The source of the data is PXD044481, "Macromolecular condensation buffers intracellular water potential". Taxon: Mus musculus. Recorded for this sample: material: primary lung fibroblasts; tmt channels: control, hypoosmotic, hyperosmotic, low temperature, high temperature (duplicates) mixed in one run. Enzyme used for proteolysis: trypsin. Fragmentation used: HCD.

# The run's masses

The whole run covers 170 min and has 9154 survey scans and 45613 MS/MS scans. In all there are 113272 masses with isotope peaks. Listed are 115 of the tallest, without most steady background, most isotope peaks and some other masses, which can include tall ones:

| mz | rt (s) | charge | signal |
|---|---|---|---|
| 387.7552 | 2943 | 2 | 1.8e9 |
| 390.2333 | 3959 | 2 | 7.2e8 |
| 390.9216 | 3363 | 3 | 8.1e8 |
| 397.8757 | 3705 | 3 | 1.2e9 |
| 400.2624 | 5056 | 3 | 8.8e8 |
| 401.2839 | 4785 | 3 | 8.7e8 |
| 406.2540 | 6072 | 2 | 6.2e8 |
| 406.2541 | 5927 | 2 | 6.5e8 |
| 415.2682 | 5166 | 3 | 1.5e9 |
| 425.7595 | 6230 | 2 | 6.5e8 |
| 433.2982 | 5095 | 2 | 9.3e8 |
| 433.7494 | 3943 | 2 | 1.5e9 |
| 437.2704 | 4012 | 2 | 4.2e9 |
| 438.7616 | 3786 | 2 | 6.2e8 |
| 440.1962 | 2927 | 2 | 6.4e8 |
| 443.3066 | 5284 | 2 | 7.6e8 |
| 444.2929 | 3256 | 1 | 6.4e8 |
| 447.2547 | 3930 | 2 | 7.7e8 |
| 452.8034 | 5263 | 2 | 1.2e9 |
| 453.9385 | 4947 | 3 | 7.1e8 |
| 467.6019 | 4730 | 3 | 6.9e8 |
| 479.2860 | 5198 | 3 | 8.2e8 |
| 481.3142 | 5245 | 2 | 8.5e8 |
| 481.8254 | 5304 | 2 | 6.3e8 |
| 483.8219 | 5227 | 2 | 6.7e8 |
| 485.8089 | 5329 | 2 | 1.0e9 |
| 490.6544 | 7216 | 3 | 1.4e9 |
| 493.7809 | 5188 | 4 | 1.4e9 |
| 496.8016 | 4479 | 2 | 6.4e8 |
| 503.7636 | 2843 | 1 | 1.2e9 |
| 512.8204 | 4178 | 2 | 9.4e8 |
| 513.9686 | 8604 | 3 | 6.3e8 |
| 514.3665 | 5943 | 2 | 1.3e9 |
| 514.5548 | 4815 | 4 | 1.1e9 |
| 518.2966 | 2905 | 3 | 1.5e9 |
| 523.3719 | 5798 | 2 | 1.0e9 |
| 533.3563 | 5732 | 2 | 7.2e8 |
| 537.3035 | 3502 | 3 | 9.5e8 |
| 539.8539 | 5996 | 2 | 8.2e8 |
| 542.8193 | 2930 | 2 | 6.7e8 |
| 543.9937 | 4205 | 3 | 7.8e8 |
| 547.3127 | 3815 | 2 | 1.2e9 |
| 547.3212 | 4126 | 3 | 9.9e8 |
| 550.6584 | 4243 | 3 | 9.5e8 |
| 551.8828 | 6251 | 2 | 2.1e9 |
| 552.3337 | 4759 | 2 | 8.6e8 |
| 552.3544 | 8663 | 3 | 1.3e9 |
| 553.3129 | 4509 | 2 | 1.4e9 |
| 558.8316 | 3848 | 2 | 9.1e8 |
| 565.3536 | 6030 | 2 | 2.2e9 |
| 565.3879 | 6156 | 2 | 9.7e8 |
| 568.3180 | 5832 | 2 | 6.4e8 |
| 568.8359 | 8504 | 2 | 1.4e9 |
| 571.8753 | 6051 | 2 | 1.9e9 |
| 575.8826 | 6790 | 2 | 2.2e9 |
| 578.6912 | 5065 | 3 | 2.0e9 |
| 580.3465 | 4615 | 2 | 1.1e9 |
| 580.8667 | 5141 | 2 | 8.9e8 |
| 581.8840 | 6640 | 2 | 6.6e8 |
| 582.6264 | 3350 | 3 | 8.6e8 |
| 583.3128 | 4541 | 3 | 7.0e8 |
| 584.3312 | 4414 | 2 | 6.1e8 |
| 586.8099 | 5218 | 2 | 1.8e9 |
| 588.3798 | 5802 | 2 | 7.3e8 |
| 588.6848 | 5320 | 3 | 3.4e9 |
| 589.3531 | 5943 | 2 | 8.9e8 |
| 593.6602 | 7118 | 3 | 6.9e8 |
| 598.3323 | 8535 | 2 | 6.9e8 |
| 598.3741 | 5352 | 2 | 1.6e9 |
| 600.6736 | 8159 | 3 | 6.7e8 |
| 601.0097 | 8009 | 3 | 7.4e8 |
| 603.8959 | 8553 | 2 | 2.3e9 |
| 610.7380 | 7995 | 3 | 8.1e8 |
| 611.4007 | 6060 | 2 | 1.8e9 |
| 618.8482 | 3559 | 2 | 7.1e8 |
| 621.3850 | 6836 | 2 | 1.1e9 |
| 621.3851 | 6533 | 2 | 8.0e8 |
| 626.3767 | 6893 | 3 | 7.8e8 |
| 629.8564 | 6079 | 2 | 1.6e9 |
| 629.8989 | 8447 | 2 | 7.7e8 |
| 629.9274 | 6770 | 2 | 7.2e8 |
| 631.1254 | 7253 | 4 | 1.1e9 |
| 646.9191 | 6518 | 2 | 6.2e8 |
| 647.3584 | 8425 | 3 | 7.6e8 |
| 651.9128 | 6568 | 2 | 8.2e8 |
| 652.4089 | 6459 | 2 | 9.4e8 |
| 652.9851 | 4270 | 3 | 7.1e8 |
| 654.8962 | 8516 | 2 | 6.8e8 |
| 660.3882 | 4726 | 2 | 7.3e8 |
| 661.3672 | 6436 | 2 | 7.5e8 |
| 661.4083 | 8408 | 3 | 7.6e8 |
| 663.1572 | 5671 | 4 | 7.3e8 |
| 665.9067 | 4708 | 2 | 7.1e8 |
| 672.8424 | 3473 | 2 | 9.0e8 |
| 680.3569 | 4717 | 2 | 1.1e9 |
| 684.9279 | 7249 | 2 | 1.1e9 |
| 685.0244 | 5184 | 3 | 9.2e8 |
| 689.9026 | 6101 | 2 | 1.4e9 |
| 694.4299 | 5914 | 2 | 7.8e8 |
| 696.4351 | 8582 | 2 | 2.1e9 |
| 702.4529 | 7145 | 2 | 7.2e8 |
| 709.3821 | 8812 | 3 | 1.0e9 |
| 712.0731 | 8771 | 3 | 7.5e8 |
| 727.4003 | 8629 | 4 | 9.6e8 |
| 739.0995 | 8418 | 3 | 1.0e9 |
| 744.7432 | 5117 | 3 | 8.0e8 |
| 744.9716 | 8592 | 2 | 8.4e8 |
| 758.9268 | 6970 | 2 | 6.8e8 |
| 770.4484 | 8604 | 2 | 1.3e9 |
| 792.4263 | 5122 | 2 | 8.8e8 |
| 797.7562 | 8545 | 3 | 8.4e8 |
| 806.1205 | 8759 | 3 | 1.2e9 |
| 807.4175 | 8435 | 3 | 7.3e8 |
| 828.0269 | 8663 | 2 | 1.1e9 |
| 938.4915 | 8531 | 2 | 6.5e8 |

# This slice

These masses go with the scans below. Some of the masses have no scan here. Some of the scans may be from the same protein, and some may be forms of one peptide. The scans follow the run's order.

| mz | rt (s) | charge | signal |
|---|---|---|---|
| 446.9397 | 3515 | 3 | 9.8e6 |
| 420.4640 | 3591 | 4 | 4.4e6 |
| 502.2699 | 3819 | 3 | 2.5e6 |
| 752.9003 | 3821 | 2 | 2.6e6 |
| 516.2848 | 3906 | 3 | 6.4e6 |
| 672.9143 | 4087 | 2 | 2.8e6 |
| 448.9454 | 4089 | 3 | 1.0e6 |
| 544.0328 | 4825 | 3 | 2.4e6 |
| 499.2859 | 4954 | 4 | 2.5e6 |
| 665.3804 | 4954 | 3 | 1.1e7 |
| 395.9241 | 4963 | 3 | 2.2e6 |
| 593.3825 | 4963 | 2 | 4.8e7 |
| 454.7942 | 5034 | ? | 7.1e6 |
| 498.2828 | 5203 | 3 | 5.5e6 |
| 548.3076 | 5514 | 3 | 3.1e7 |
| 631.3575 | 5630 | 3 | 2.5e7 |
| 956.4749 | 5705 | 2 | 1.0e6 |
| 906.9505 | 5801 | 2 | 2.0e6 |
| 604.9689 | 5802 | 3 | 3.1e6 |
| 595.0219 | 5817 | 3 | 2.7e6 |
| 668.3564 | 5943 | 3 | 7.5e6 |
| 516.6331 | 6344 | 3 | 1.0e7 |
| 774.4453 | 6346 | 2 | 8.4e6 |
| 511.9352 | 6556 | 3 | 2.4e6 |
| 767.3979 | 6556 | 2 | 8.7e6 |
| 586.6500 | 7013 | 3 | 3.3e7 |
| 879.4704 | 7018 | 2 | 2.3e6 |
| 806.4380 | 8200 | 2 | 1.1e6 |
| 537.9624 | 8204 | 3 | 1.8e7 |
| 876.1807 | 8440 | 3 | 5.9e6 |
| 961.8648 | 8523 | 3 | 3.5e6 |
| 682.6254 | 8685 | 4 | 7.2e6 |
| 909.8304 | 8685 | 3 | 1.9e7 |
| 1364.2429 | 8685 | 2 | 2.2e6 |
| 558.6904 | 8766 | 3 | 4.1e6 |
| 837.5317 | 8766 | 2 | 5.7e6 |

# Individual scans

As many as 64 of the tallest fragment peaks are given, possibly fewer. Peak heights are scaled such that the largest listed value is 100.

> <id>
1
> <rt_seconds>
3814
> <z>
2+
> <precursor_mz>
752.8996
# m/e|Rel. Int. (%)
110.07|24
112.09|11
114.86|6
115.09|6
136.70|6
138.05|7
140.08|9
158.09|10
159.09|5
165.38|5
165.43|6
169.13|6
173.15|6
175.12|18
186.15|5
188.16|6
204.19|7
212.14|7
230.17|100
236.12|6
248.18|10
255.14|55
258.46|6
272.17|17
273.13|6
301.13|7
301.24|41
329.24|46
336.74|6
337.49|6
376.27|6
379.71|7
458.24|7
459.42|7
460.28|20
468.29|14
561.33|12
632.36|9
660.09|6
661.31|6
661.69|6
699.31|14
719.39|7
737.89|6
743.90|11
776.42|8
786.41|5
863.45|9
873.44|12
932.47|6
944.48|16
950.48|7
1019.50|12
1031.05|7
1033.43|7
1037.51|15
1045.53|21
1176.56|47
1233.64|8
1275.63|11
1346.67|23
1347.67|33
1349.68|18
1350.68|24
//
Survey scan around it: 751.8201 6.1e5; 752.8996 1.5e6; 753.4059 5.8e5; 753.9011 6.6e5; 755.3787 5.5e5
Peak annotations: 175.12: y1; 272.17: y2; 468.29: y4; 786.41: y8; 873.44: y9; 944.48: y10; 1045.53: y11; 1176.56: y12; 329.24: b1; 460.28: b2; 561.33: b3; 632.36: b4; 719.39: b5; 776.42: b6; 863.45: b7; 950.48: b8; 1037.51: b9; 1233.64: b11; 158.09: y1-NH3; 255.14: y2-NH3; 932.47: b8-H2O; 1019.50: b9-H2O; 301.24: a1; 743.90: precursor-H2O^2; 112.09: immonium R-NH3; 230.17: whole tag
What it could be:
* [TMT6plex]-VMTASGSSSPVPR 0.99
Source protein: Synaptopodin (Synpo, Q8CC35)

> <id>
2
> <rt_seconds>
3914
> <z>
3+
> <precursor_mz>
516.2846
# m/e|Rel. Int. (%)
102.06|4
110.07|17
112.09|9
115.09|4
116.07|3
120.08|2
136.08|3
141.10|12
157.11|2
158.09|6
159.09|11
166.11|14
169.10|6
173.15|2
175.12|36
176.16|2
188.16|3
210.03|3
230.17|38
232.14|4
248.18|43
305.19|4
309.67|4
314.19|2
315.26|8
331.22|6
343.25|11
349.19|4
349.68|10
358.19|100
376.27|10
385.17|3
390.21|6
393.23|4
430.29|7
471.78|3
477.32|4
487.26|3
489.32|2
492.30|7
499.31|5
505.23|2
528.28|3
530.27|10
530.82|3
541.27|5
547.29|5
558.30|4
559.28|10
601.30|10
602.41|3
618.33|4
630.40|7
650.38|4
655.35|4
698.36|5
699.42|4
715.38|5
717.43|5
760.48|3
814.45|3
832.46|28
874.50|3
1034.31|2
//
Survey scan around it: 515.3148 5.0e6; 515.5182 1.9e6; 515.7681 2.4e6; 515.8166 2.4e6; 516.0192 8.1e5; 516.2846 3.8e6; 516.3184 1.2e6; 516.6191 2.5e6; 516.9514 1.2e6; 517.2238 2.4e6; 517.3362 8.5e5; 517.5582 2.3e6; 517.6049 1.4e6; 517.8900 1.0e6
Peak annotations: 175.12: y1; 331.22: y2; 166.11: y2^2; 547.29: y4; 618.33: y5; 309.67: y5^2; 715.38: y6; 358.19: y6^2; 559.28: y10^2; 343.25: b1; 430.29: b2; 630.40: b4; 717.43: b5; 832.46: b6; 157.11: y1-H2O; 158.09: y1-NH3; 314.19: y2-NH3; 530.27: y4-NH3; 601.30: y5-NH3; 698.36: y6-NH3; 349.19: y6-H2O^2; 349.68: y6-NH3^2; 499.31: b3-H2O; 699.42: b5-H2O; 814.45: b6-H2O; 315.26: a1; 489.32: a3; 602.41: a4; 141.10: int. PA-CO; 169.10: int. PA; 385.17: int. PASE; 541.27: int. PASER; 102.06: immonium E; 112.09: immonium R-NH3; 230.17: whole tag
What it could be:
* [TMT6plex]-LSSLSDPASERR 0.99
Source protein: Isoform 2 of Sorbin and SH3 domain-containing protein 1 (Sorbs1, Q62417-2) (or a close relative)

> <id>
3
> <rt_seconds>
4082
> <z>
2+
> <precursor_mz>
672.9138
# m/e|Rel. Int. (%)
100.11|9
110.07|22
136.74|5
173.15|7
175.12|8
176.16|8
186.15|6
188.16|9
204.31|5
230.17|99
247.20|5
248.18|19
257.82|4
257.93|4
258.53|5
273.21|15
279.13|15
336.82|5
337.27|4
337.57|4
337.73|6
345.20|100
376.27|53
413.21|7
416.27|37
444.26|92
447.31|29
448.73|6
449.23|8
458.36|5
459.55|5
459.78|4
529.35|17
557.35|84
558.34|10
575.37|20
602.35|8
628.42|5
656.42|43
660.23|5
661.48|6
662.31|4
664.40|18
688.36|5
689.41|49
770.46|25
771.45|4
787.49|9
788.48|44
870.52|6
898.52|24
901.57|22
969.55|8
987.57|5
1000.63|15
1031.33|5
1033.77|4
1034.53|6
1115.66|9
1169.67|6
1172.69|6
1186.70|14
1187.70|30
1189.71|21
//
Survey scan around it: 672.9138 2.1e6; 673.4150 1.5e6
Peak annotations: 376.27: y1; 447.31: y2; 575.37: y3; 689.41: y4; 788.48: y5; 901.57: y6; 1000.63: y7; 345.20: b1; 444.26: b2; 557.35: b3; 656.42: b4; 770.46: b5; 898.52: b6; 969.55: b7; 558.34: y3-NH3; 771.45: y5-NH3; 416.27: a2; 529.35: a3; 628.42: a4; 870.52: a6; 664.40: precursor-NH3^2; 413.21: int. VNQA; 230.17: whole tag
What it could be:
* [TMT6plex]-DVIVNQAK[TMT6plex] 0.99
Source protein: Echinoderm microtubule-associated protein-like 4 (Eml4, Q3UMY5)

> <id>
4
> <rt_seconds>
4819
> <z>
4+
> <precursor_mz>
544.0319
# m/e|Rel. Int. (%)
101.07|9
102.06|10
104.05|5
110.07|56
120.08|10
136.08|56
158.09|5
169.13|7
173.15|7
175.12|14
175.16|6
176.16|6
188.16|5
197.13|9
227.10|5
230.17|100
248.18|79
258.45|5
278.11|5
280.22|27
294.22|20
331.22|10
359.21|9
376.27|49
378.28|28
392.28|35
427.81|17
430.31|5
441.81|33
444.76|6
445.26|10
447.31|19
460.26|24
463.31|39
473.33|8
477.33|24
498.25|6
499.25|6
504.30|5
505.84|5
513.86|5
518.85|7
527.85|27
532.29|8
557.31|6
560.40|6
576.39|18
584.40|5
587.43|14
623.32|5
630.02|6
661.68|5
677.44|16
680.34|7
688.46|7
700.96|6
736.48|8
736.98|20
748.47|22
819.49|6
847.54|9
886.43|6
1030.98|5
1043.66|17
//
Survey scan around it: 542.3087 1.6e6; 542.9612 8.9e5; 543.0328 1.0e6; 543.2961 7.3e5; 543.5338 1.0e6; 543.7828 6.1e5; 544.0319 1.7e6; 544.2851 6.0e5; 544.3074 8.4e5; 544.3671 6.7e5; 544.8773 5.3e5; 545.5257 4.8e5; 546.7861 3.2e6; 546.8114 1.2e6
Peak annotations: 376.27: y1; 447.31: y2; 560.40: y3; 688.46: y4; 819.49: y5; 359.21: b1; 460.26: b2; 623.32: b3; 680.34: b4; 331.22: a1; 101.07: immonium Q; 102.06: immonium E; 104.05: immonium M; 110.07: immonium H; 136.08: immonium Y; 230.17: whole tag
What it could be:
* [TMT6plex]-ETYGSGTQYHMQLAK[TMT6plex] as its M+1 isotope 0.90
* [TMT6plex]-ETYGSGTQ[Deamidated]YHMQLAK[TMT6plex] 0.05
Deamidation and a 13C precursor both add about 1 Da.
Source protein: Vacuolar protein-sorting-associated protein 36 (Vps36, Q91XD6)

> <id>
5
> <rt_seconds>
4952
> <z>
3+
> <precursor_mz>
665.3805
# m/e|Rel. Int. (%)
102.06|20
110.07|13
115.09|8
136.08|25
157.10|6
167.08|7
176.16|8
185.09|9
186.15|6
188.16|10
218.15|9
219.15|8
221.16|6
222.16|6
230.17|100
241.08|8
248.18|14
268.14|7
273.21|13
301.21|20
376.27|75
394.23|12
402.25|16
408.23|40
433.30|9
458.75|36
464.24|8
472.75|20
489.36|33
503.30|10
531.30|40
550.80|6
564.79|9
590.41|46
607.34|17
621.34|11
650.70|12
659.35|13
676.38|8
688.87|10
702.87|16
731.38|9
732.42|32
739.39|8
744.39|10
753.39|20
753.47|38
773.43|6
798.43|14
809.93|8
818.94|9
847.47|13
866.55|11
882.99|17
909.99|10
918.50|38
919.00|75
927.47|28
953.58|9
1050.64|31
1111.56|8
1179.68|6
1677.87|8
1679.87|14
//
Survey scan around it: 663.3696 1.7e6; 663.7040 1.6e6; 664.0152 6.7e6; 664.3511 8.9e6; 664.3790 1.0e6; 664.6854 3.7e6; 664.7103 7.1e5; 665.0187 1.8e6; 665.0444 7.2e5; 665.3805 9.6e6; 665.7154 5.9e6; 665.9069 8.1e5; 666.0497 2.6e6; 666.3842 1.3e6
Peak annotations: 376.27: y1; 489.36: y2; 590.41: y3; 753.47: y4; 866.55: y5; 953.58: y6; 1050.64: y7; 1179.68: y8; 732.42: y10^2; 847.47: y12^2; 301.21: b1; 402.25: b2; 531.30: b3; 659.35: b4; 408.23: b5^2; 472.75: b6^2; 564.79: b8^2; 621.34: b9^2; 702.87: b10^2; 753.39: b11^2; 809.93: b12^2; 798.43: b5-NH3; 927.47: b6-NH3; 464.24: b6-NH3^2; 1111.56: b8-NH3; 744.39: b11-H2O^2; 273.21: a1; 503.30: a3; 157.10: int. PS-CO; 167.08: int. PS-H2O; 185.09: int. PS; 102.06: immonium E; 136.08: immonium Y; 230.17: whole tag
What it could be:
* [TMT6plex]-ATEQREPSLYTIK[TMT6plex] 0.99
Source protein: Coatomer subunit zeta-2 (Copz2, Q9JHH9)

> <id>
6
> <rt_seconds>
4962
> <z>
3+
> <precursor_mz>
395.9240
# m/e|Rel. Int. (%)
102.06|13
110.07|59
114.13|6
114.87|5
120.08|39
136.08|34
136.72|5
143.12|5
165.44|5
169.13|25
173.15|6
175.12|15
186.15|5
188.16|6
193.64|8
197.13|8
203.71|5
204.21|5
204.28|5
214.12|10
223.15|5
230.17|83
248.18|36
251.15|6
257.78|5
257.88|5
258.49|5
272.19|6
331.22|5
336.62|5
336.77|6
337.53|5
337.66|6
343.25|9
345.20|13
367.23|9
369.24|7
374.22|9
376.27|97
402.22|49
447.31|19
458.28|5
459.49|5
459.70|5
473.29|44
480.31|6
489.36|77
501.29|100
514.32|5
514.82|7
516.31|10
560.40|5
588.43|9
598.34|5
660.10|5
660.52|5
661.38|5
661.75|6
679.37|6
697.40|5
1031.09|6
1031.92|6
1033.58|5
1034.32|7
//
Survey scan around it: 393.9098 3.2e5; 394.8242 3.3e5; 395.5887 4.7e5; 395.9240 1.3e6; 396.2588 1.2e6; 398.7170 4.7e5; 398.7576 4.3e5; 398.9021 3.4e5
Peak annotations: 376.27: y1; 489.36: y2; 588.43: y3; 345.20: b1; 402.22: b2; 501.29: b3; 598.34: b4; 697.40: b5; 374.22: a2; 473.29: a3; 169.13: int. VP-CO; 197.13: int. VP; 230.17: whole tag
What it could be:
* [TMT6plex]-DGVPVIK[TMT6plex] 0.98
Source protein: Ragulator complex protein LAMTOR3 (Lamtor3, O88653)

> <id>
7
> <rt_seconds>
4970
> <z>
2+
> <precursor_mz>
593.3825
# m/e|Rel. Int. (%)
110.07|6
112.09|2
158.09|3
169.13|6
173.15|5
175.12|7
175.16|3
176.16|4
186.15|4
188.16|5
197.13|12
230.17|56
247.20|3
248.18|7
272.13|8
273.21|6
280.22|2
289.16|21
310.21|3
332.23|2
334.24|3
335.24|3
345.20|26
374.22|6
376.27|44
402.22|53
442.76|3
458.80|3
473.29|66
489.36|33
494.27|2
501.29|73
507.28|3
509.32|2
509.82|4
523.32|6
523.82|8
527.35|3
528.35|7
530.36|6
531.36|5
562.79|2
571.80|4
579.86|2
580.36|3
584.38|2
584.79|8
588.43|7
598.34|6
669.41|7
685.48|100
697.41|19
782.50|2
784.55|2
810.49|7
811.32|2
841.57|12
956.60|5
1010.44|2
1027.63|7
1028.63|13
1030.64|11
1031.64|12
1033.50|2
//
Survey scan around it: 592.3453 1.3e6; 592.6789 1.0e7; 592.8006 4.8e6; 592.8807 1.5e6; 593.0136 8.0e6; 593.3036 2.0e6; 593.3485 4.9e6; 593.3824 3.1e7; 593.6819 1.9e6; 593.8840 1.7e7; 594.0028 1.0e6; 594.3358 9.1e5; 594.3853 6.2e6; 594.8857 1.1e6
The same neutral mass as scan 6, at another charge and at about the same time. The peaks in common include scan 6's b1, b2, b3, b4, b5, y1, y2 and y3.
Peak annotations: 376.27: y1; 489.36: y2; 588.43: y3; 685.48: y4; 784.55: y5; 841.57: y6; 345.20: b1; 402.22: b2; 501.29: b3; 598.34: b4; 697.41: b5; 810.49: b6; 374.22: a2; 473.29: a3; 669.41: a5; 782.50: a6; 584.38: precursor-H2O^2; 169.13: int. VP-CO; 197.13: int. VP; 310.21: int. PVI; 230.17: whole tag
What it could be:
* [TMT6plex]-DGVPVIK[TMT6plex] 0.99
Source protein: Ragulator complex protein LAMTOR3 (Lamtor3, O88653)

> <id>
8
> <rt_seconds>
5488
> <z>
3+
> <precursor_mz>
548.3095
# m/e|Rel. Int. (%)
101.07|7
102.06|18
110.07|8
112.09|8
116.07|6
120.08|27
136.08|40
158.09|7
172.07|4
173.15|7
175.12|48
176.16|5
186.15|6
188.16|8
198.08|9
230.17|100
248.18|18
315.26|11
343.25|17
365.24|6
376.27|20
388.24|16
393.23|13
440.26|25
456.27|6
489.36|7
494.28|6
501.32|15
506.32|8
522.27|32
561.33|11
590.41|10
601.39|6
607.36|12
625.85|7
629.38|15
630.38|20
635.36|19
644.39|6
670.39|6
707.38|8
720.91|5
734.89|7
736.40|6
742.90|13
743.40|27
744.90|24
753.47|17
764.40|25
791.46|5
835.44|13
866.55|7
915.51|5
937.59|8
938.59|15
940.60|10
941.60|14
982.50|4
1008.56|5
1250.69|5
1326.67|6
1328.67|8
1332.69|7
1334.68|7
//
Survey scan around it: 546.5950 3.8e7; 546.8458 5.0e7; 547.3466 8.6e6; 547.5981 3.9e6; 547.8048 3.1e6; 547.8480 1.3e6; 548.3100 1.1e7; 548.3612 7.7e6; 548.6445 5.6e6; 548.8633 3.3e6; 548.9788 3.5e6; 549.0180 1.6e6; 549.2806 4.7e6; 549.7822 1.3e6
Peak annotations: 175.12: y1; 440.26: y5^2; 1008.56: y6; 561.33: y7^2; 1250.69: y8; 625.85: y8^2; 393.23: b1; 522.27: b2; 635.36: b3; 764.40: b4; 835.44: b5; 982.50: b6; 670.39: b7^2; 158.09: y1-NH3; 644.39: y3-NH3; 791.46: y4-NH3; 365.24: a1; 494.28: a2; 607.36: a3; 102.06: immonium E; 112.09: immonium R-NH3; 120.08: immonium F; 136.08: immonium Y; 230.17: whole tag
What it could be:
* [TMT6plex]-YELEAFK[TMT6plex]ER 0.99
Source protein: Hsp90 co-chaperone Cdc37 (Cdc37, Q61081)

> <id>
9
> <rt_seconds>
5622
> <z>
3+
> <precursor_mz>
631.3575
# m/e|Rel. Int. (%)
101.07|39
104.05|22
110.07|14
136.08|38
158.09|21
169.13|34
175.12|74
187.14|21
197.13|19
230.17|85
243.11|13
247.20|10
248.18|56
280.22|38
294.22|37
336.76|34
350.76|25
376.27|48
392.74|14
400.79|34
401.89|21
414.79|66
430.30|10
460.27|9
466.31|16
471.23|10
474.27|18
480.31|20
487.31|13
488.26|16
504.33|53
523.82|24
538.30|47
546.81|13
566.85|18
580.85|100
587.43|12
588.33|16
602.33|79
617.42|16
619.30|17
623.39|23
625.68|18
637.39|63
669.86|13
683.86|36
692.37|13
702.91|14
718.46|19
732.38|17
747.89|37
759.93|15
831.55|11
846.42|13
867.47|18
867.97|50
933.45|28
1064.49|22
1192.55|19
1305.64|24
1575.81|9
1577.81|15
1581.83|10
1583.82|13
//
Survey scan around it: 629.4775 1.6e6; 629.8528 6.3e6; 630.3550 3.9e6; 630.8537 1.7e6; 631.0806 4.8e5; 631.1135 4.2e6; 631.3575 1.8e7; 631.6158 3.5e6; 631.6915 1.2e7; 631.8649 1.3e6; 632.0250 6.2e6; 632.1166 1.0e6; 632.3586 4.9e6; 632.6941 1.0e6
Peak annotations: 175.12: y1; 488.26: y4; 619.30: y5; 732.38: y6; 846.42: y7; 933.45: y8; 1064.49: y9; 1192.55: y10; 1305.64: y11; 587.43: b1; 294.22: b1^2; 350.76: b2^2; 414.79: b3^2; 480.31: b4^2; 523.82: b5^2; 580.85: b6^2; 637.39: b7^2; 702.91: b8^2; 759.93: b9^2; 158.09: y1-NH3; 471.23: y4-NH3; 625.68: precursor-NH3^3; 101.07: immonium Q; 104.05: immonium M; 230.17: whole tag
What it could be:
* [TMT6plex]-K[TMT6plex]IQMSNLMNQAR 0.99
Source protein: V-type proton ATPase subunit E 1 (Atp6v1e1, P50518)

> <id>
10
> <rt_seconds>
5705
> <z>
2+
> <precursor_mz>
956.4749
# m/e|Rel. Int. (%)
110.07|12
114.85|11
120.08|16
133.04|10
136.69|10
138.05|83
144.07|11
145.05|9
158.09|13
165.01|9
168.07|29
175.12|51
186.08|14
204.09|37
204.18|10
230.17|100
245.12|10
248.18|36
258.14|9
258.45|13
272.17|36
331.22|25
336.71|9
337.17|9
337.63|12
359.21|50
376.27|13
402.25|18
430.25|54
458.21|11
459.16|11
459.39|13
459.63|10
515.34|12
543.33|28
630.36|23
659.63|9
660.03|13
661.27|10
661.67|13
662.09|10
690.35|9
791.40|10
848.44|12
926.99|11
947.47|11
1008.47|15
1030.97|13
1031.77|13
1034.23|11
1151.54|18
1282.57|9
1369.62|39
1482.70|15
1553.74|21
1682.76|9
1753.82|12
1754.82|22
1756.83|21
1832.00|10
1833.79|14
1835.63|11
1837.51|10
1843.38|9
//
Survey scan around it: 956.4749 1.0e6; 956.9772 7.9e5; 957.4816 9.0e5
Peak annotations: 175.12: y1; 690.35: y7; 791.40: y8; 1151.54: y11; 1282.57: y12; 1369.62: y13; 1482.70: y14; 1553.74: y15; 359.21: b1; 430.25: b2; 543.33: b3; 630.36: b4; 848.44: b6; 1008.47: b7; 158.09: y1-NH3; 245.12: y2-NH3; 331.22: a1; 402.25: a2; 515.34: a3; 947.47: precursor-H2O^2; 133.04: immonium C(cam); 230.17: whole tag
What it could be:
* [TMT6plex]-EAISMSC[Carbamidomethyl]ITNGSGISR 0.99
Source protein: Echinoderm microtubule-associated protein-like 4 (Eml4, Q3UMY5)

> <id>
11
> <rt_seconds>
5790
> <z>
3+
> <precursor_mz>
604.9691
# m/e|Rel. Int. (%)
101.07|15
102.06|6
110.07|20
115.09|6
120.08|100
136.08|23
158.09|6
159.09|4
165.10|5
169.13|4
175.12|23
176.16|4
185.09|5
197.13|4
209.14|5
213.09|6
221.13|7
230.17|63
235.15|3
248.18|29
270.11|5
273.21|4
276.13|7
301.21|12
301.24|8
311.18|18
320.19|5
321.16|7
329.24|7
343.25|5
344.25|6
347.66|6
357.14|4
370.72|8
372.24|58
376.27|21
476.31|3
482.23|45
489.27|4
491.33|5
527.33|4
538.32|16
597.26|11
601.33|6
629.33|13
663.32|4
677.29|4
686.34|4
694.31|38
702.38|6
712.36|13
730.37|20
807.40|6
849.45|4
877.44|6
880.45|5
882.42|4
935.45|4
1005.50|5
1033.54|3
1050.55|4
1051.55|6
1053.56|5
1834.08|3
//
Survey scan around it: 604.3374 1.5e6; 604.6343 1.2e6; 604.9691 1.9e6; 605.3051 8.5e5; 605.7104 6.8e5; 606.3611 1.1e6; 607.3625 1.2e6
Peak annotations: 175.12: y1; 482.23: y4; 597.26: y5; 694.31: y6; 347.66: y6^2; 807.40: y7; 935.45: y8; 301.21: b1; 372.24: b2; 629.33: b4; 730.37: b5; 877.44: b6; 1005.50: b7; 158.09: y1-NH3; 321.16: y2-NH3; 677.29: y6-NH3; 712.36: b5-H2O; 273.21: a1; 344.25: a2; 601.33: a4; 702.38: a5; 849.45: a6; 185.09: int. PD-CO; 213.09: int. PD; 270.11: int. PDG; 276.13: int. FQ; 357.14: int. PDGS; 101.07: immonium Q; 120.08: immonium F; 136.08: immonium Y; 230.17: whole tag
What it could be:
* [TMT6plex]-AAPC[Carbamidomethyl]TFQIPDGSYR as its M+1 isotope 0.99
Source protein: Synaptopodin (Synpo, Q8CC35)

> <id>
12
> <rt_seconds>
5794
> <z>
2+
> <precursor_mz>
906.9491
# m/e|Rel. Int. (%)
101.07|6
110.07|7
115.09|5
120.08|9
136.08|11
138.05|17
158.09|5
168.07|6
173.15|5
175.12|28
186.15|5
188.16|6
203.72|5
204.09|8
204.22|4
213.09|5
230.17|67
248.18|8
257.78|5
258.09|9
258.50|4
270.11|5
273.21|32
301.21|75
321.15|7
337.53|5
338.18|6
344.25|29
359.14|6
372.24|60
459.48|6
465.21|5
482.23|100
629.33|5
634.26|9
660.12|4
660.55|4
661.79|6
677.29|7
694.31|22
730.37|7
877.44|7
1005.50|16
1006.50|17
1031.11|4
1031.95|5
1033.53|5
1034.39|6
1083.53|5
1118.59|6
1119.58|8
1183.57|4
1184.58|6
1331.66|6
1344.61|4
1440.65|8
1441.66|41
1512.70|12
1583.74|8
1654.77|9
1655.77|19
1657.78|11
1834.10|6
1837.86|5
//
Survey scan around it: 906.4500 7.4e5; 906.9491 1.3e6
Peak annotations: 175.12: y1; 338.18: y2; 482.23: y4; 694.31: y6; 1183.57: y10; 1440.65: y12; 301.21: b1; 372.24: b2; 629.33: b4; 730.37: b5; 877.44: b6; 1005.50: b7; 1118.59: b8; 158.09: y1-NH3; 321.15: y2-NH3; 465.21: y4-NH3; 677.29: y6-NH3; 273.21: a1; 344.25: a2; 213.09: int. PD; 258.09: int. PC[Carbamidomethyl]; 270.11: int. PDG; 359.14: int. PC[Carbamidomethyl]T; 634.26: int. PC[Carbamidomethyl]TFQ; 101.07: immonium Q; 120.08: immonium F; 136.08: immonium Y; 230.17: whole tag; 1006.50: b7 iso1; 1119.58: b8 iso1; 1184.58: y10 iso1; 1441.66: y12 iso1
What it could be:
* [TMT6plex]-AAPC[Carbamidomethyl]TFQIPDGSYR as its M+1 isotope 0.99
Source protein: Synaptopodin (Synpo, Q8CC35)

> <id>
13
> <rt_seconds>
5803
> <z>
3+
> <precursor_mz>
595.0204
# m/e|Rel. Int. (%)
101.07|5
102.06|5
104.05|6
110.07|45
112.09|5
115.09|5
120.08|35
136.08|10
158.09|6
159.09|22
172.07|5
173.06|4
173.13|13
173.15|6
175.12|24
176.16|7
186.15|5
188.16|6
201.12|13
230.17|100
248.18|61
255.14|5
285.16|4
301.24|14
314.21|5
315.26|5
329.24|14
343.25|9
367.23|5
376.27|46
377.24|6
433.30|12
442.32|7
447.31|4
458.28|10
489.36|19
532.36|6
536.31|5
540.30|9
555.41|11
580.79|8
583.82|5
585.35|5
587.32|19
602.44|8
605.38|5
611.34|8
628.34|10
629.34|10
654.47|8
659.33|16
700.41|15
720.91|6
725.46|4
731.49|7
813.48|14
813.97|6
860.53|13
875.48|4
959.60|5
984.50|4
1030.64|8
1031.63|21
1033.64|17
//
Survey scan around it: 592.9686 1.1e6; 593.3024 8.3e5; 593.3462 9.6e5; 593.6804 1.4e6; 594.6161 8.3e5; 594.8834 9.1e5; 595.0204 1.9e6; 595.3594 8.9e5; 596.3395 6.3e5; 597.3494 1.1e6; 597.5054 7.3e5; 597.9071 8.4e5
Peak annotations: 175.12: y1; 659.33: y7; 720.91: y14^2; 343.25: b1; 442.32: b2; 555.41: b3; 654.47: b4; 158.09: y1-NH3; 984.50: y10-NH3; 315.26: a1; 101.07: immonium Q; 104.05: immonium M; 112.09: immonium R-NH3; 230.17: whole tag
What it could be:
* [TMT6plex]-IVLVQSVRPGGAAMR 0.90
Source protein: Rho guanine nucleotide exchange factor 11 (Arhgef11, Q68FM7)

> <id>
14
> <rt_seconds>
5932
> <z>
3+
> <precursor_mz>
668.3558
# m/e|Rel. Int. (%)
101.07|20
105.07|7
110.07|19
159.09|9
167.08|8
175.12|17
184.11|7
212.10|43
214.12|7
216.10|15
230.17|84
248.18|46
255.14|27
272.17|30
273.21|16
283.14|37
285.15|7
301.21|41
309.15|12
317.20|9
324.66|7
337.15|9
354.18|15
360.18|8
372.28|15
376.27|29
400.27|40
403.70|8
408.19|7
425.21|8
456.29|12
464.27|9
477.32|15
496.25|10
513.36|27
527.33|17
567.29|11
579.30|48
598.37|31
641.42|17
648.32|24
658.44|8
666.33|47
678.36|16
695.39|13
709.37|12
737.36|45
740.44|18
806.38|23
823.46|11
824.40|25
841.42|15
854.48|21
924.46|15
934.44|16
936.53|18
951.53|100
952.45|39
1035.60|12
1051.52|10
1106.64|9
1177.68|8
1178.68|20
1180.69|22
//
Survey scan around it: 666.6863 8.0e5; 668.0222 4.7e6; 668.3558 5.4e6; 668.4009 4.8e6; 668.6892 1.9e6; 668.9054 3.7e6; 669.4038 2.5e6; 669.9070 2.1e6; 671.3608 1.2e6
Peak annotations: 175.12: y1; 272.17: y2; 456.29: y4; 527.33: y5; 598.37: y6; 740.44: y8; 854.48: y9; 951.53: y10; 317.20: b1; 464.27: b2; 579.30: b3; 666.33: b4; 737.36: b5; 824.40: b6; 952.45: b7; 1051.52: b8; 255.14: y2-NH3; 648.32: b4-H2O; 806.38: b6-H2O; 934.44: b7-H2O; 709.37: a5; 924.46: a7; 184.11: int. PN-CO; 212.10: int. PN; 214.12: int. AAA; 216.10: int. SQ; 283.14: int. PNA; 285.15: int. AAAA; 354.18: int. PNAA; 425.21: int. PNAAA; 496.25: int. PNAAAA; 101.07: immonium Q; 230.17: whole tag
What it could be:
* [TMT6plex]-SFDSASQVPNAAAAAIPR as its M+1 isotope 0.99
Source protein: Cytospin-A (Specc1l, Q2KN98)

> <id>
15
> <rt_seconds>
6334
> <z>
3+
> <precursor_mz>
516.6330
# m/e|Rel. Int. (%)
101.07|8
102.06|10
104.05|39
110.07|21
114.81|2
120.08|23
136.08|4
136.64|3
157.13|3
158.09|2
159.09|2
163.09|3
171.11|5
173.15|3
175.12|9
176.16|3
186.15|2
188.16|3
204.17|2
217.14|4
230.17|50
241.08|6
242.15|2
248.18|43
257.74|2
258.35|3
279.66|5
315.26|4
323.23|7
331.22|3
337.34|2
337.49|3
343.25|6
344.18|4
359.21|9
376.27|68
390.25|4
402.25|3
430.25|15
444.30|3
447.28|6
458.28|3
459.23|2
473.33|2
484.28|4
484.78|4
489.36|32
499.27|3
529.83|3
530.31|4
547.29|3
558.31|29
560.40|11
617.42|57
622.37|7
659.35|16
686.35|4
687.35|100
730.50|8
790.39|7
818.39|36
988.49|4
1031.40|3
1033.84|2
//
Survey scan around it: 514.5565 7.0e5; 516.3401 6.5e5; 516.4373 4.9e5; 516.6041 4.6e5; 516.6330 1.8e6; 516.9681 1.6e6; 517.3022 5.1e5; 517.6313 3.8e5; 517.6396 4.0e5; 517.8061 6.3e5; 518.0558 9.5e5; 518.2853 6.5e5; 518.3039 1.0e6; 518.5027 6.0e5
Peak annotations: 376.27: y1; 489.36: y2; 560.40: y3; 617.42: y4; 730.50: y5; 359.21: b1; 430.25: b2; 558.31: b3; 687.35: b4; 818.39: b5; 988.49: b7; 331.22: a1; 402.25: a2; 530.31: a3; 659.35: a4; 790.39: a5; 171.11: int. IG; 242.15: int. IGA; 101.07: immonium Q; 102.06: immonium E; 104.05: immonium M; 230.17: whole tag
What it could be:
* [TMT6plex]-EAQEMIGALK[TMT6plex] 0.99
Source protein: Cytospin-A (Specc1l, Q2KN98)

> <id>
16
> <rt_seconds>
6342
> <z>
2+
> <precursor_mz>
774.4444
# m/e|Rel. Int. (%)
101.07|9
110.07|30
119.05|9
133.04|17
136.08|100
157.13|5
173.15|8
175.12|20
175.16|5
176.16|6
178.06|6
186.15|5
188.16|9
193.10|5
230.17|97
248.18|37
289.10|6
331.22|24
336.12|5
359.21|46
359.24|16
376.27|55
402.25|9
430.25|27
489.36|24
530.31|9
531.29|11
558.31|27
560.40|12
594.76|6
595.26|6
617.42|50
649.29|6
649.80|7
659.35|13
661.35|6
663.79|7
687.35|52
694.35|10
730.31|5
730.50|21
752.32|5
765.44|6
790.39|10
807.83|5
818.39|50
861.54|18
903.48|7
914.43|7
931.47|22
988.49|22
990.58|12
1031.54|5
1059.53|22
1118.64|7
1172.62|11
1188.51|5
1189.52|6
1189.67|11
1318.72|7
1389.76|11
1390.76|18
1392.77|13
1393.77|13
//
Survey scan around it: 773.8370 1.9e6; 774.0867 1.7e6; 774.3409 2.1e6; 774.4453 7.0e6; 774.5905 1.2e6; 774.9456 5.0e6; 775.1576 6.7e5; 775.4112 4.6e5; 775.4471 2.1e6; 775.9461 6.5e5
Same neutral mass as scan 15, in a different charge state and at about the same time. The peaks in common include scan 15's b4, b5, b7, y1, y2, y3, y4 and y5.
Peak annotations: 376.27: y1; 489.36: y2; 560.40: y3; 617.42: y4; 730.50: y5; 861.54: y6; 990.58: y7; 1118.64: y8; 1189.67: y9; 359.21: b1; 430.25: b2; 558.31: b3; 687.35: b4; 818.39: b5; 931.47: b6; 988.49: b7; 1059.53: b8; 1172.62: b9; 331.22: a1; 402.25: a2; 530.31: a3; 659.35: a4; 790.39: a5; 903.48: a6; 1031.54: a8; 765.44: precursor-H2O^2; 101.07: immonium Q; 230.17: whole tag
What it could be:
* [TMT6plex]-EAQEMIGALK[TMT6plex] 0.99
Source protein: Cytospin-A (Specc1l, Q2KN98)

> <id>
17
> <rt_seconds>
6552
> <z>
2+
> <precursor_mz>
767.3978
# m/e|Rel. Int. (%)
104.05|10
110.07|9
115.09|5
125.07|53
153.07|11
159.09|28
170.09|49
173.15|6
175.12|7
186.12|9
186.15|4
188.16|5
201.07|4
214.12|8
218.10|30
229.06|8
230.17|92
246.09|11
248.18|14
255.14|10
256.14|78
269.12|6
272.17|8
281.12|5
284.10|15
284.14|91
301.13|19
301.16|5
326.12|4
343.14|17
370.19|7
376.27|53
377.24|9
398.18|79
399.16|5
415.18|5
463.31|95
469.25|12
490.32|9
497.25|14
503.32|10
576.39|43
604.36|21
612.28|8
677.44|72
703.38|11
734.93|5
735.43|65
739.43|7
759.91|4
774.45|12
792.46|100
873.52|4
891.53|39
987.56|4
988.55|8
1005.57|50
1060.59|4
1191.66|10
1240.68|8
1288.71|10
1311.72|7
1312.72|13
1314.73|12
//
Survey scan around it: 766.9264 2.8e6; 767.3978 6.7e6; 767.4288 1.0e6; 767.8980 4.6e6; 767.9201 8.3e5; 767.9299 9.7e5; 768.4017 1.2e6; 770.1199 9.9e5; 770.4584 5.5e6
Peak annotations: 376.27: y1; 463.31: y2; 576.39: y3; 677.44: y4; 792.46: y5; 891.53: y6; 1005.57: y7; 1191.66: y8; 1288.71: y9; 246.09: b2; 343.14: b3; 774.45: y5-H2O; 873.52: y6-H2O; 987.56: y7-H2O; 988.55: y7-NH3; 229.06: b2-NH3; 326.12: b3-NH3; 218.10: a2; 186.12: int. NV-CO; 214.12: int. NV; 256.14: int. PW-CO; 284.14: int. PW; 301.13: int. WN; 398.18: int. PWN; 415.18: int. MPW; 497.25: int. PWNV; 612.28: int. PWNVD; 104.05: immonium M; 159.09: immonium W; 230.17: whole tag
What it could be:
* NMPWNVDTLSK[TMT6plex] 0.99
Source protein: Hsp90 co-chaperone Cdc37 (Cdc37, Q61081)

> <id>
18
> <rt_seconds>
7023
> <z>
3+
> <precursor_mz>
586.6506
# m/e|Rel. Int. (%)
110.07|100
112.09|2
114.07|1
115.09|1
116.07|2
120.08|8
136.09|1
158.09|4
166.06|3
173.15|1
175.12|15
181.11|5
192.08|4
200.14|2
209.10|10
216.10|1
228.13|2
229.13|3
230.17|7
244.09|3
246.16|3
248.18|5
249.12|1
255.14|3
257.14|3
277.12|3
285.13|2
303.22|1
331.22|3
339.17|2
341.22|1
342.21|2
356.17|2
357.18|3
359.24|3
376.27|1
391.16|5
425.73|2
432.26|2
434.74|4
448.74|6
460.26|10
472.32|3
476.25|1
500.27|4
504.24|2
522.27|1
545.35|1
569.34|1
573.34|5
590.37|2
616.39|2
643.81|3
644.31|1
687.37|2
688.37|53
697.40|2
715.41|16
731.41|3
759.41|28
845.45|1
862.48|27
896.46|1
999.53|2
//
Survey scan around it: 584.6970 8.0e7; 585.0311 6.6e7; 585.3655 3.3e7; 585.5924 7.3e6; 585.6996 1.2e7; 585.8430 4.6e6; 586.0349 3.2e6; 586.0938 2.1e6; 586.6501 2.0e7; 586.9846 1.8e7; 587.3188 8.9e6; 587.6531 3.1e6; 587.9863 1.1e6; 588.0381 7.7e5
Peak annotations: 175.12: y1; 246.16: y2; 359.24: y3; 472.32: y4; 715.41: y6; 862.48: y7; 999.53: y8; 500.27: y8^2; 331.22: b1; 460.26: b2; 573.34: b3; 688.37: b4; 759.41: b5; 896.46: b6; 448.74: b6^2; 522.27: b7^2; 643.81: b9^2; 158.09: y1-NH3; 229.13: y2-NH3; 342.21: y3-NH3; 569.34: y5-NH3; 697.40: y6-H2O; 845.45: y7-NH3; 303.22: a1; 432.26: a2; 545.35: a3; 731.41: a5; 181.11: int. AH-CO; 200.14: int. NL-CO; 209.10: int. AH; 216.10: int. EN-CO; 228.13: int. NL; 244.09: int. EN; 249.12: int. FE-CO; 257.14: int. HF-CO; 277.12: int. FE; 285.13: int. HF; 339.17: int. ENL-H2O; 341.22: int. NLL; 356.17: int. AHF; 357.18: int. ENL; 391.16: int. FEN; 504.24: int. FENL; 110.07: immonium H; 112.09: immonium R-NH3; 120.08: immonium F; 230.17: whole tag
What it could be:
* [TMT6plex]-TELDAHFENLLAR 0.99
Source protein: Endophilin-B2 (Sh3glb2, Q8R3V5)

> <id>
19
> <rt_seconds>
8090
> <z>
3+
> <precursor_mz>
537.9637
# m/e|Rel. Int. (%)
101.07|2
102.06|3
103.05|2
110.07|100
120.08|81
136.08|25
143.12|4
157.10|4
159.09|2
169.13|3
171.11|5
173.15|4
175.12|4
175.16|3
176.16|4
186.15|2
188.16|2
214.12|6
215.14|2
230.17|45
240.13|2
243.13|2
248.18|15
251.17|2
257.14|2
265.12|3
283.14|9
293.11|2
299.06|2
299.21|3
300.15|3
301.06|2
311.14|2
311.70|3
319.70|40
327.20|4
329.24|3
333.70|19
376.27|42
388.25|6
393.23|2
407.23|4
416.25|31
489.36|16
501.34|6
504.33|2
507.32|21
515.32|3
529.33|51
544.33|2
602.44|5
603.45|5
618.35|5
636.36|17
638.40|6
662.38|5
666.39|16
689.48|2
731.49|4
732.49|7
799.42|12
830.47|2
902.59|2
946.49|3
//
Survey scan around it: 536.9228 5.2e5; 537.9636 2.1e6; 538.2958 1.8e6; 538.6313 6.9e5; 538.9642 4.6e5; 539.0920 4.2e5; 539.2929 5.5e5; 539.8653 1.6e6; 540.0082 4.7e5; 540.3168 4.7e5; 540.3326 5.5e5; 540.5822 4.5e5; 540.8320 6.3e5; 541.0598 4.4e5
Peak annotations: 376.27: y1; 507.32: y2; 636.36: y3; 799.42: y4; 946.49: y5; 416.25: b1; 529.33: b2; 666.39: b3; 333.70: b3^2; 407.23: b4^2; 618.35: y3-H2O; 388.25: a1; 501.34: a2; 638.40: a3; 265.12: int. YE-CO; 283.14: int. FY-CO; 293.11: int. YE; 311.14: int. FY; 102.06: immonium E; 110.07: immonium H; 120.08: immonium F; 136.08: immonium Y; 159.09: immonium W; 230.17: whole tag
What it could be:
* [TMT6plex]-WLHFYEMK[TMT6plex] 0.99
Source protein: Ester hydrolase C11orf54 homolog (Q91V76)

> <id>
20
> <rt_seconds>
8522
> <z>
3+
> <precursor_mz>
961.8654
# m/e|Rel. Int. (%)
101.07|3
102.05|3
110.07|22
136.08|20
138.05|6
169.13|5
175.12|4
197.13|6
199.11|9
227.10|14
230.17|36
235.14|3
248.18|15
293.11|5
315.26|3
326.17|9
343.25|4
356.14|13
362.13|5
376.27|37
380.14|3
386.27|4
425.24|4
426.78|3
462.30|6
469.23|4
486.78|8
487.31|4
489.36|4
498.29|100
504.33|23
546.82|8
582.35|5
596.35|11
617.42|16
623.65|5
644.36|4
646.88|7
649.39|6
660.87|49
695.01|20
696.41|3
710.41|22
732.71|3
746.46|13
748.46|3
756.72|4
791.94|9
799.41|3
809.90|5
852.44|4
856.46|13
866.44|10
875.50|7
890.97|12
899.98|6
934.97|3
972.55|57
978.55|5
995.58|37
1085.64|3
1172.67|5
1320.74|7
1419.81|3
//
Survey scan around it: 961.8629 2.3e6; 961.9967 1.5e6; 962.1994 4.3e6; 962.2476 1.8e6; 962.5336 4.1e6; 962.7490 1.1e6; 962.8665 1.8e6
Peak annotations: 376.27: y1; 504.33: y2; 617.42: y3; 746.46: y4; 875.50: y5; 972.55: y6; 486.78: y6^2; 1085.64: y7; 1172.67: y8; 386.27: b1; 995.58: b8; 498.29: b8^2; 546.82: b9^2; 596.35: b10^2; 1320.74: b11; 660.87: b11^2; 1419.81: b12; 710.41: b12^2; 791.94: b13^2; 856.46: b14^2; 899.98: b15^2; 487.31: y2-NH3; 978.55: b8-NH3; 890.97: b15-H2O^2; 169.13: int. PV-CO; 197.13: int. PV; 199.11: int. PE-CO; 227.10: int. PE; 293.11: int. YE; 326.17: int. LDP; 356.14: int. PEE; 362.13: int. YES-H2O; 380.14: int. YES; 425.24: int. LDPV; 469.23: int. LPEE; 101.07: immonium Q; 102.05: immonium E; 136.08: immonium Y; 230.17: whole tag
What it could be:
* [TMT6plex]-RLGPGGLDPVEVYESLPEELQK[TMT6plex] 0.99
Source protein: Hsp90 co-chaperone Cdc37 (Cdc37, Q61081)

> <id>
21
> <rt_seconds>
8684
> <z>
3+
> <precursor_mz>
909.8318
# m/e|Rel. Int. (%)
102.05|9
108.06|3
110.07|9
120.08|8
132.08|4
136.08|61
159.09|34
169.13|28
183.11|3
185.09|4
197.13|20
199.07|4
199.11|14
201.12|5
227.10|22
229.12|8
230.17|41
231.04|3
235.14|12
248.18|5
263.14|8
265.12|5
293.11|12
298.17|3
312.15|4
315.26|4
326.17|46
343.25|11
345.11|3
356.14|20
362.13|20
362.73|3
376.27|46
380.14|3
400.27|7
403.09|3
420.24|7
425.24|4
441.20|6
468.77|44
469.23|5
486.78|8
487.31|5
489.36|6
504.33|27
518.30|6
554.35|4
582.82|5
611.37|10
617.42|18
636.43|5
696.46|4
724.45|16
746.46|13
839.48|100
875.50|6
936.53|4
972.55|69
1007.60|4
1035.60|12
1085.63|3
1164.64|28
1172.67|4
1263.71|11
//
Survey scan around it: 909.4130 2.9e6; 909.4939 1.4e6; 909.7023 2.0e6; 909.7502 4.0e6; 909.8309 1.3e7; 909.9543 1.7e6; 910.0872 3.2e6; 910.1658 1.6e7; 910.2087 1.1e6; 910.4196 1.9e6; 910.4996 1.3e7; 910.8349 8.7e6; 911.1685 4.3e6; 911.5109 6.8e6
Against scan 20, this peptide measures about 156.10 Da lighter. Shared peaks include that scan's y2, y3, y4, y5, y6, y6^2, y7 and y8. Shifted by that mass: that scan's b8 to 839.48 (b7 here), b11 to 1164.64 (b10 here), b12 to 1263.71 (b11 here).
Peak annotations: 376.27: y1; 504.33: y2; 617.42: y3; 746.46: y4; 875.50: y5; 972.55: y6; 486.78: y6^2; 1085.63: y7; 1172.67: y8; 343.25: b1; 400.27: b2; 554.35: b4; 611.37: b5; 724.45: b6; 839.48: b7; 936.53: b8; 1035.60: b9; 1164.64: b10; 1263.71: b11; 487.31: y2-NH3; 315.26: a1; 696.46: a6; 1007.60: a9; 169.13: int. PV-CO; 183.11: int. SL-H2O; 197.13: int. PV; 199.11: int. PE-CO; 201.12: int. SL; 227.10: int. PE; 229.12: int. LD; 235.14: int. VY-CO; 263.14: int. VY; 265.12: int. YE-CO; 293.11: int. YE; 298.17: int. SLP; 312.15: int. DPV; 326.17: int. LDP; 356.14: int. PEE; 362.13: int. YES-H2O; 380.14: int. YES; 425.24: int. LDPV; 441.20: int. DPVE; 469.23: int. LPEE; 102.05: immonium E; 136.08: immonium Y; 230.17: whole tag
What it could be:
* [TMT6plex]-LGPGGLDPVEVYESLPEELQK[TMT6plex] 0.99
Source protein: Hsp90 co-chaperone Cdc37 (Cdc37, Q61081)

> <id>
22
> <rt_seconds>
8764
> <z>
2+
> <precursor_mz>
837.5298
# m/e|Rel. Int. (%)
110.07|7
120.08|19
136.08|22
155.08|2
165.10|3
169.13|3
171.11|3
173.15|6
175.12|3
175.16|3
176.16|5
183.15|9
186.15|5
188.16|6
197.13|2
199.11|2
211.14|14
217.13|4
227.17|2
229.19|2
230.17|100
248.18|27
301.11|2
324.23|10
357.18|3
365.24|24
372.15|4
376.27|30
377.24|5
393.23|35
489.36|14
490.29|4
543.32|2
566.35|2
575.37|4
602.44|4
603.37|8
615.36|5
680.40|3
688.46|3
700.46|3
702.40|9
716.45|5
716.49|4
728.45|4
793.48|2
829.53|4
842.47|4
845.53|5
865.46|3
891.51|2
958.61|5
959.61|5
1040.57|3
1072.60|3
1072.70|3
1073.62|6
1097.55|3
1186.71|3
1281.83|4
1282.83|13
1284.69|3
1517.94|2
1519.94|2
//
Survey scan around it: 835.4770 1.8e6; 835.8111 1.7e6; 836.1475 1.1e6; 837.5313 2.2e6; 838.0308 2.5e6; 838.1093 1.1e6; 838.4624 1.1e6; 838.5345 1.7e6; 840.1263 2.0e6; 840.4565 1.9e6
Peak annotations: 376.27: y1; 489.36: y2; 602.44: y3; 716.49: y4; 845.53: y5; 958.61: y6; 1281.83: y9; 393.23: b1; 490.29: b2; 603.37: b3; 716.45: b4; 829.53: b5; 365.24: a1; 575.37: a3; 688.46: a4; 324.23: int. PLL; 357.18: int. LEN; 566.35: int. PLLLE; 680.40: int. PLLLEN; 136.08: immonium Y; 230.17: whole tag; 959.61: y6 iso1
What it could be:
* [TMT6plex]-YPLLLENIIK[TMT6plex] 0.99
Source protein: Rho guanine nucleotide exchange factor 11 (Arhgef11, Q68FM7)

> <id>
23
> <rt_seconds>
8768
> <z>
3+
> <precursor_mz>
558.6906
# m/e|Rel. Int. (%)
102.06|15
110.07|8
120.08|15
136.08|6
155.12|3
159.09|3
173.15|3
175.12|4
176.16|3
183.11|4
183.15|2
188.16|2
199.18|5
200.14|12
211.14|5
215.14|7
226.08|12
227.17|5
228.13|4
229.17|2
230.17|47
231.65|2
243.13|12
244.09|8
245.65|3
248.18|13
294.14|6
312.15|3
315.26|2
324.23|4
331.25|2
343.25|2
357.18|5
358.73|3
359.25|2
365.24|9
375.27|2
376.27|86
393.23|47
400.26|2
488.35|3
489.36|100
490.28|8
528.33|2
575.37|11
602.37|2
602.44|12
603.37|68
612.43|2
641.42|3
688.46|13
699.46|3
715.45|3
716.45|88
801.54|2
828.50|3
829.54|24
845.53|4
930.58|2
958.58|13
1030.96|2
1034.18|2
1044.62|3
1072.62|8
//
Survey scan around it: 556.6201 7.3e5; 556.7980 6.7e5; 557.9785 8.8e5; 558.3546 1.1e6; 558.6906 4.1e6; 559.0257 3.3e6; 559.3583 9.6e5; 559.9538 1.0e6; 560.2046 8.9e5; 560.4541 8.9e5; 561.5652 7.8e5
The same neutral mass as scan 22, in a different charge state and at about the same time. The peaks in common include that scan's b2, b3, b4, b5, y1, y2, y3 and y5.
Peak annotations: 376.27: y1; 489.36: y2; 602.44: y3; 845.53: y5; 641.42: y9^2; 393.23: b1; 490.28: b2; 603.37: b3; 716.45: b4; 829.54: b5; 958.58: b6; 1072.62: b7; 359.25: y1-NH3; 699.46: y4-NH3; 828.50: y5-NH3; 365.24: a1; 575.37: a3; 688.46: a4; 801.54: a5; 930.58: a6; 1044.62: a7; 183.15: int. PL-CO; 199.18: int. LL-CO; 200.14: int. NI-CO; 211.14: int. PL; 215.14: int. LE-CO; 226.08: int. EN-H2O; 227.17: int. LL; 228.13: int. NI; 243.13: int. LE; 244.09: int. EN; 324.23: int. PLL; 357.18: int. LEN; 102.06: immonium E; 136.08: immonium Y; 230.17: whole tag
What it could be:
* [TMT6plex]-YPLLLENIIK[TMT6plex] 0.99
Source protein: Rho guanine nucleotide exchange factor 11 (Arhgef11, Q68FM7)

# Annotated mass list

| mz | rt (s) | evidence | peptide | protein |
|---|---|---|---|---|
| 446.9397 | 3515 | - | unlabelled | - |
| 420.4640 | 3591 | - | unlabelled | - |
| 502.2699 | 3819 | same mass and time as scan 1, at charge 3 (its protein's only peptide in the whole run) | [TMT6plex]-VMTASGSSSPVPR | Synpo (rests on one peptide) |
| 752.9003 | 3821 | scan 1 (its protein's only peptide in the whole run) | [TMT6plex]-VMTASGSSSPVPR | Synpo (rests on one peptide) |
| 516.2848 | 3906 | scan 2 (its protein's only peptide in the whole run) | [TMT6plex]-LSSLSDPASERR | Sorbs1 (or a close relative) (rests on one peptide) |
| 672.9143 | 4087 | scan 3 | [TMT6plex]-DVIVNQAK[TMT6plex] | Eml4 |
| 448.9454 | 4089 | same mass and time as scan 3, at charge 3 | [TMT6plex]-DVIVNQAK[TMT6plex] | Eml4 |
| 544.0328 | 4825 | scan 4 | [TMT6plex]-ETYGSGTQYHMQLAK[TMT6plex] as its M+1 isotope | Vps36 |
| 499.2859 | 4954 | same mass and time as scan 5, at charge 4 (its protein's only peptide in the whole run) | [TMT6plex]-ATEQREPSLYTIK[TMT6plex] | Copz2 (rests on one peptide) |
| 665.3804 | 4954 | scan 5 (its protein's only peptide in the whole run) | [TMT6plex]-ATEQREPSLYTIK[TMT6plex] | Copz2 (rests on one peptide) |
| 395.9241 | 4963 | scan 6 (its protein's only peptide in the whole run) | [TMT6plex]-DGVPVIK[TMT6plex] | Lamtor3 (rests on one peptide) |
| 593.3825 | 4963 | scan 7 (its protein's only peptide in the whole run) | [TMT6plex]-DGVPVIK[TMT6plex] | Lamtor3 (rests on one peptide) |
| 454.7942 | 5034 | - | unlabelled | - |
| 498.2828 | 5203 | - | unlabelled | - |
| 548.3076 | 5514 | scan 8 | [TMT6plex]-YELEAFK[TMT6plex]ER | Cdc37 |
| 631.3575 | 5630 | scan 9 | [TMT6plex]-K[TMT6plex]IQMSNLMNQAR | Atp6v1e1 |
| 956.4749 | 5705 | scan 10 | [TMT6plex]-EAISMSC[Carbamidomethyl]ITNGSGISR | Eml4 |
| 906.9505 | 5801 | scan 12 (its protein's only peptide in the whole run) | [TMT6plex]-AAPC[Carbamidomethyl]TFQIPDGSYR as its M+1 isotope | Synpo (rests on one peptide) |
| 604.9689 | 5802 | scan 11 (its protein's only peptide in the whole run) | [TMT6plex]-AAPC[Carbamidomethyl]TFQIPDGSYR as its M+1 isotope | Synpo (rests on one peptide) |
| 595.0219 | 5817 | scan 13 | [TMT6plex]-IVLVQSVRPGGAAMR | Arhgef11 |
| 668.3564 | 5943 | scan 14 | [TMT6plex]-SFDSASQVPNAAAAAIPR as its M+1 isotope | Specc1l |
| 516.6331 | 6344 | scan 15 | [TMT6plex]-EAQEMIGALK[TMT6plex] | Specc1l |
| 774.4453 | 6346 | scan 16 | [TMT6plex]-EAQEMIGALK[TMT6plex] | Specc1l |
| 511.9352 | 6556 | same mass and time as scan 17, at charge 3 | NMPWNVDTLSK[TMT6plex] | Cdc37 |
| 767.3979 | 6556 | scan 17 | NMPWNVDTLSK[TMT6plex] | Cdc37 |
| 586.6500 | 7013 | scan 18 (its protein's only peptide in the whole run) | [TMT6plex]-TELDAHFENLLAR | Sh3glb2 (rests on one peptide) |
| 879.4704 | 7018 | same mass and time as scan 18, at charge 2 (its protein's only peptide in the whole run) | [TMT6plex]-TELDAHFENLLAR | Sh3glb2 (rests on one peptide) |
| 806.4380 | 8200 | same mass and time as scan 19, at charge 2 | [TMT6plex]-WLHFYEMK[TMT6plex] | Ester hydrolase C11orf54 homolog (Q91V76) |
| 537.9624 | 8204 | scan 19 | [TMT6plex]-WLHFYEMK[TMT6plex] | Ester hydrolase C11orf54 homolog (Q91V76) |
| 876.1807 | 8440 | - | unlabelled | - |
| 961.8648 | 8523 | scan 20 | [TMT6plex]-RLGPGGLDPVEVYESLPEELQK[TMT6plex] | Cdc37 |
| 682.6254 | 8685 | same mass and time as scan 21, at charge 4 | [TMT6plex]-LGPGGLDPVEVYESLPEELQK[TMT6plex] | Cdc37 |
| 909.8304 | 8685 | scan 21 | [TMT6plex]-LGPGGLDPVEVYESLPEELQK[TMT6plex] | Cdc37 |
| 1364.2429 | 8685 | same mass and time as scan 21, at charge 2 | [TMT6plex]-LGPGGLDPVEVYESLPEELQK[TMT6plex] | Cdc37 |
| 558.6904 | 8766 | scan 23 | [TMT6plex]-YPLLLENIIK[TMT6plex] | Arhgef11 |
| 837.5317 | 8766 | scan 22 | [TMT6plex]-YPLLLENIIK[TMT6plex] | Arhgef11 |

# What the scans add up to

- Scans 1, 11 and 12: 2 peptides of Synaptopodin (Synpo, Q8CC35). These scans cover residues 18-31 and 110-122 of its 929 residues.
- Scans 3 and 10: 2 peptides of Echinoderm microtubule-associated protein-like 4 (Eml4, Q3UMY5). These scans cover residues 76-91 and 217-224 of its 988 residues.
- Scans 8, 17, 20 and 21: 4 peptides of Hsp90 co-chaperone Cdc37 (Cdc37, Q61081). These scans cover residues 112-122, 255-263 and 287-308 of its 379 residues.
- Scans 13, 22 and 23: 2 peptides of Rho guanine nucleotide exchange factor 11 (Arhgef11, Q68FM7). These scans cover residues 66-80 and 915-924 of its 1552 residues.
- Scans 14, 15 and 16: 2 peptides of Cytospin-A (Specc1l, Q2KN98). These scans cover residues 530-539 and 848-865 of its 1118 residues.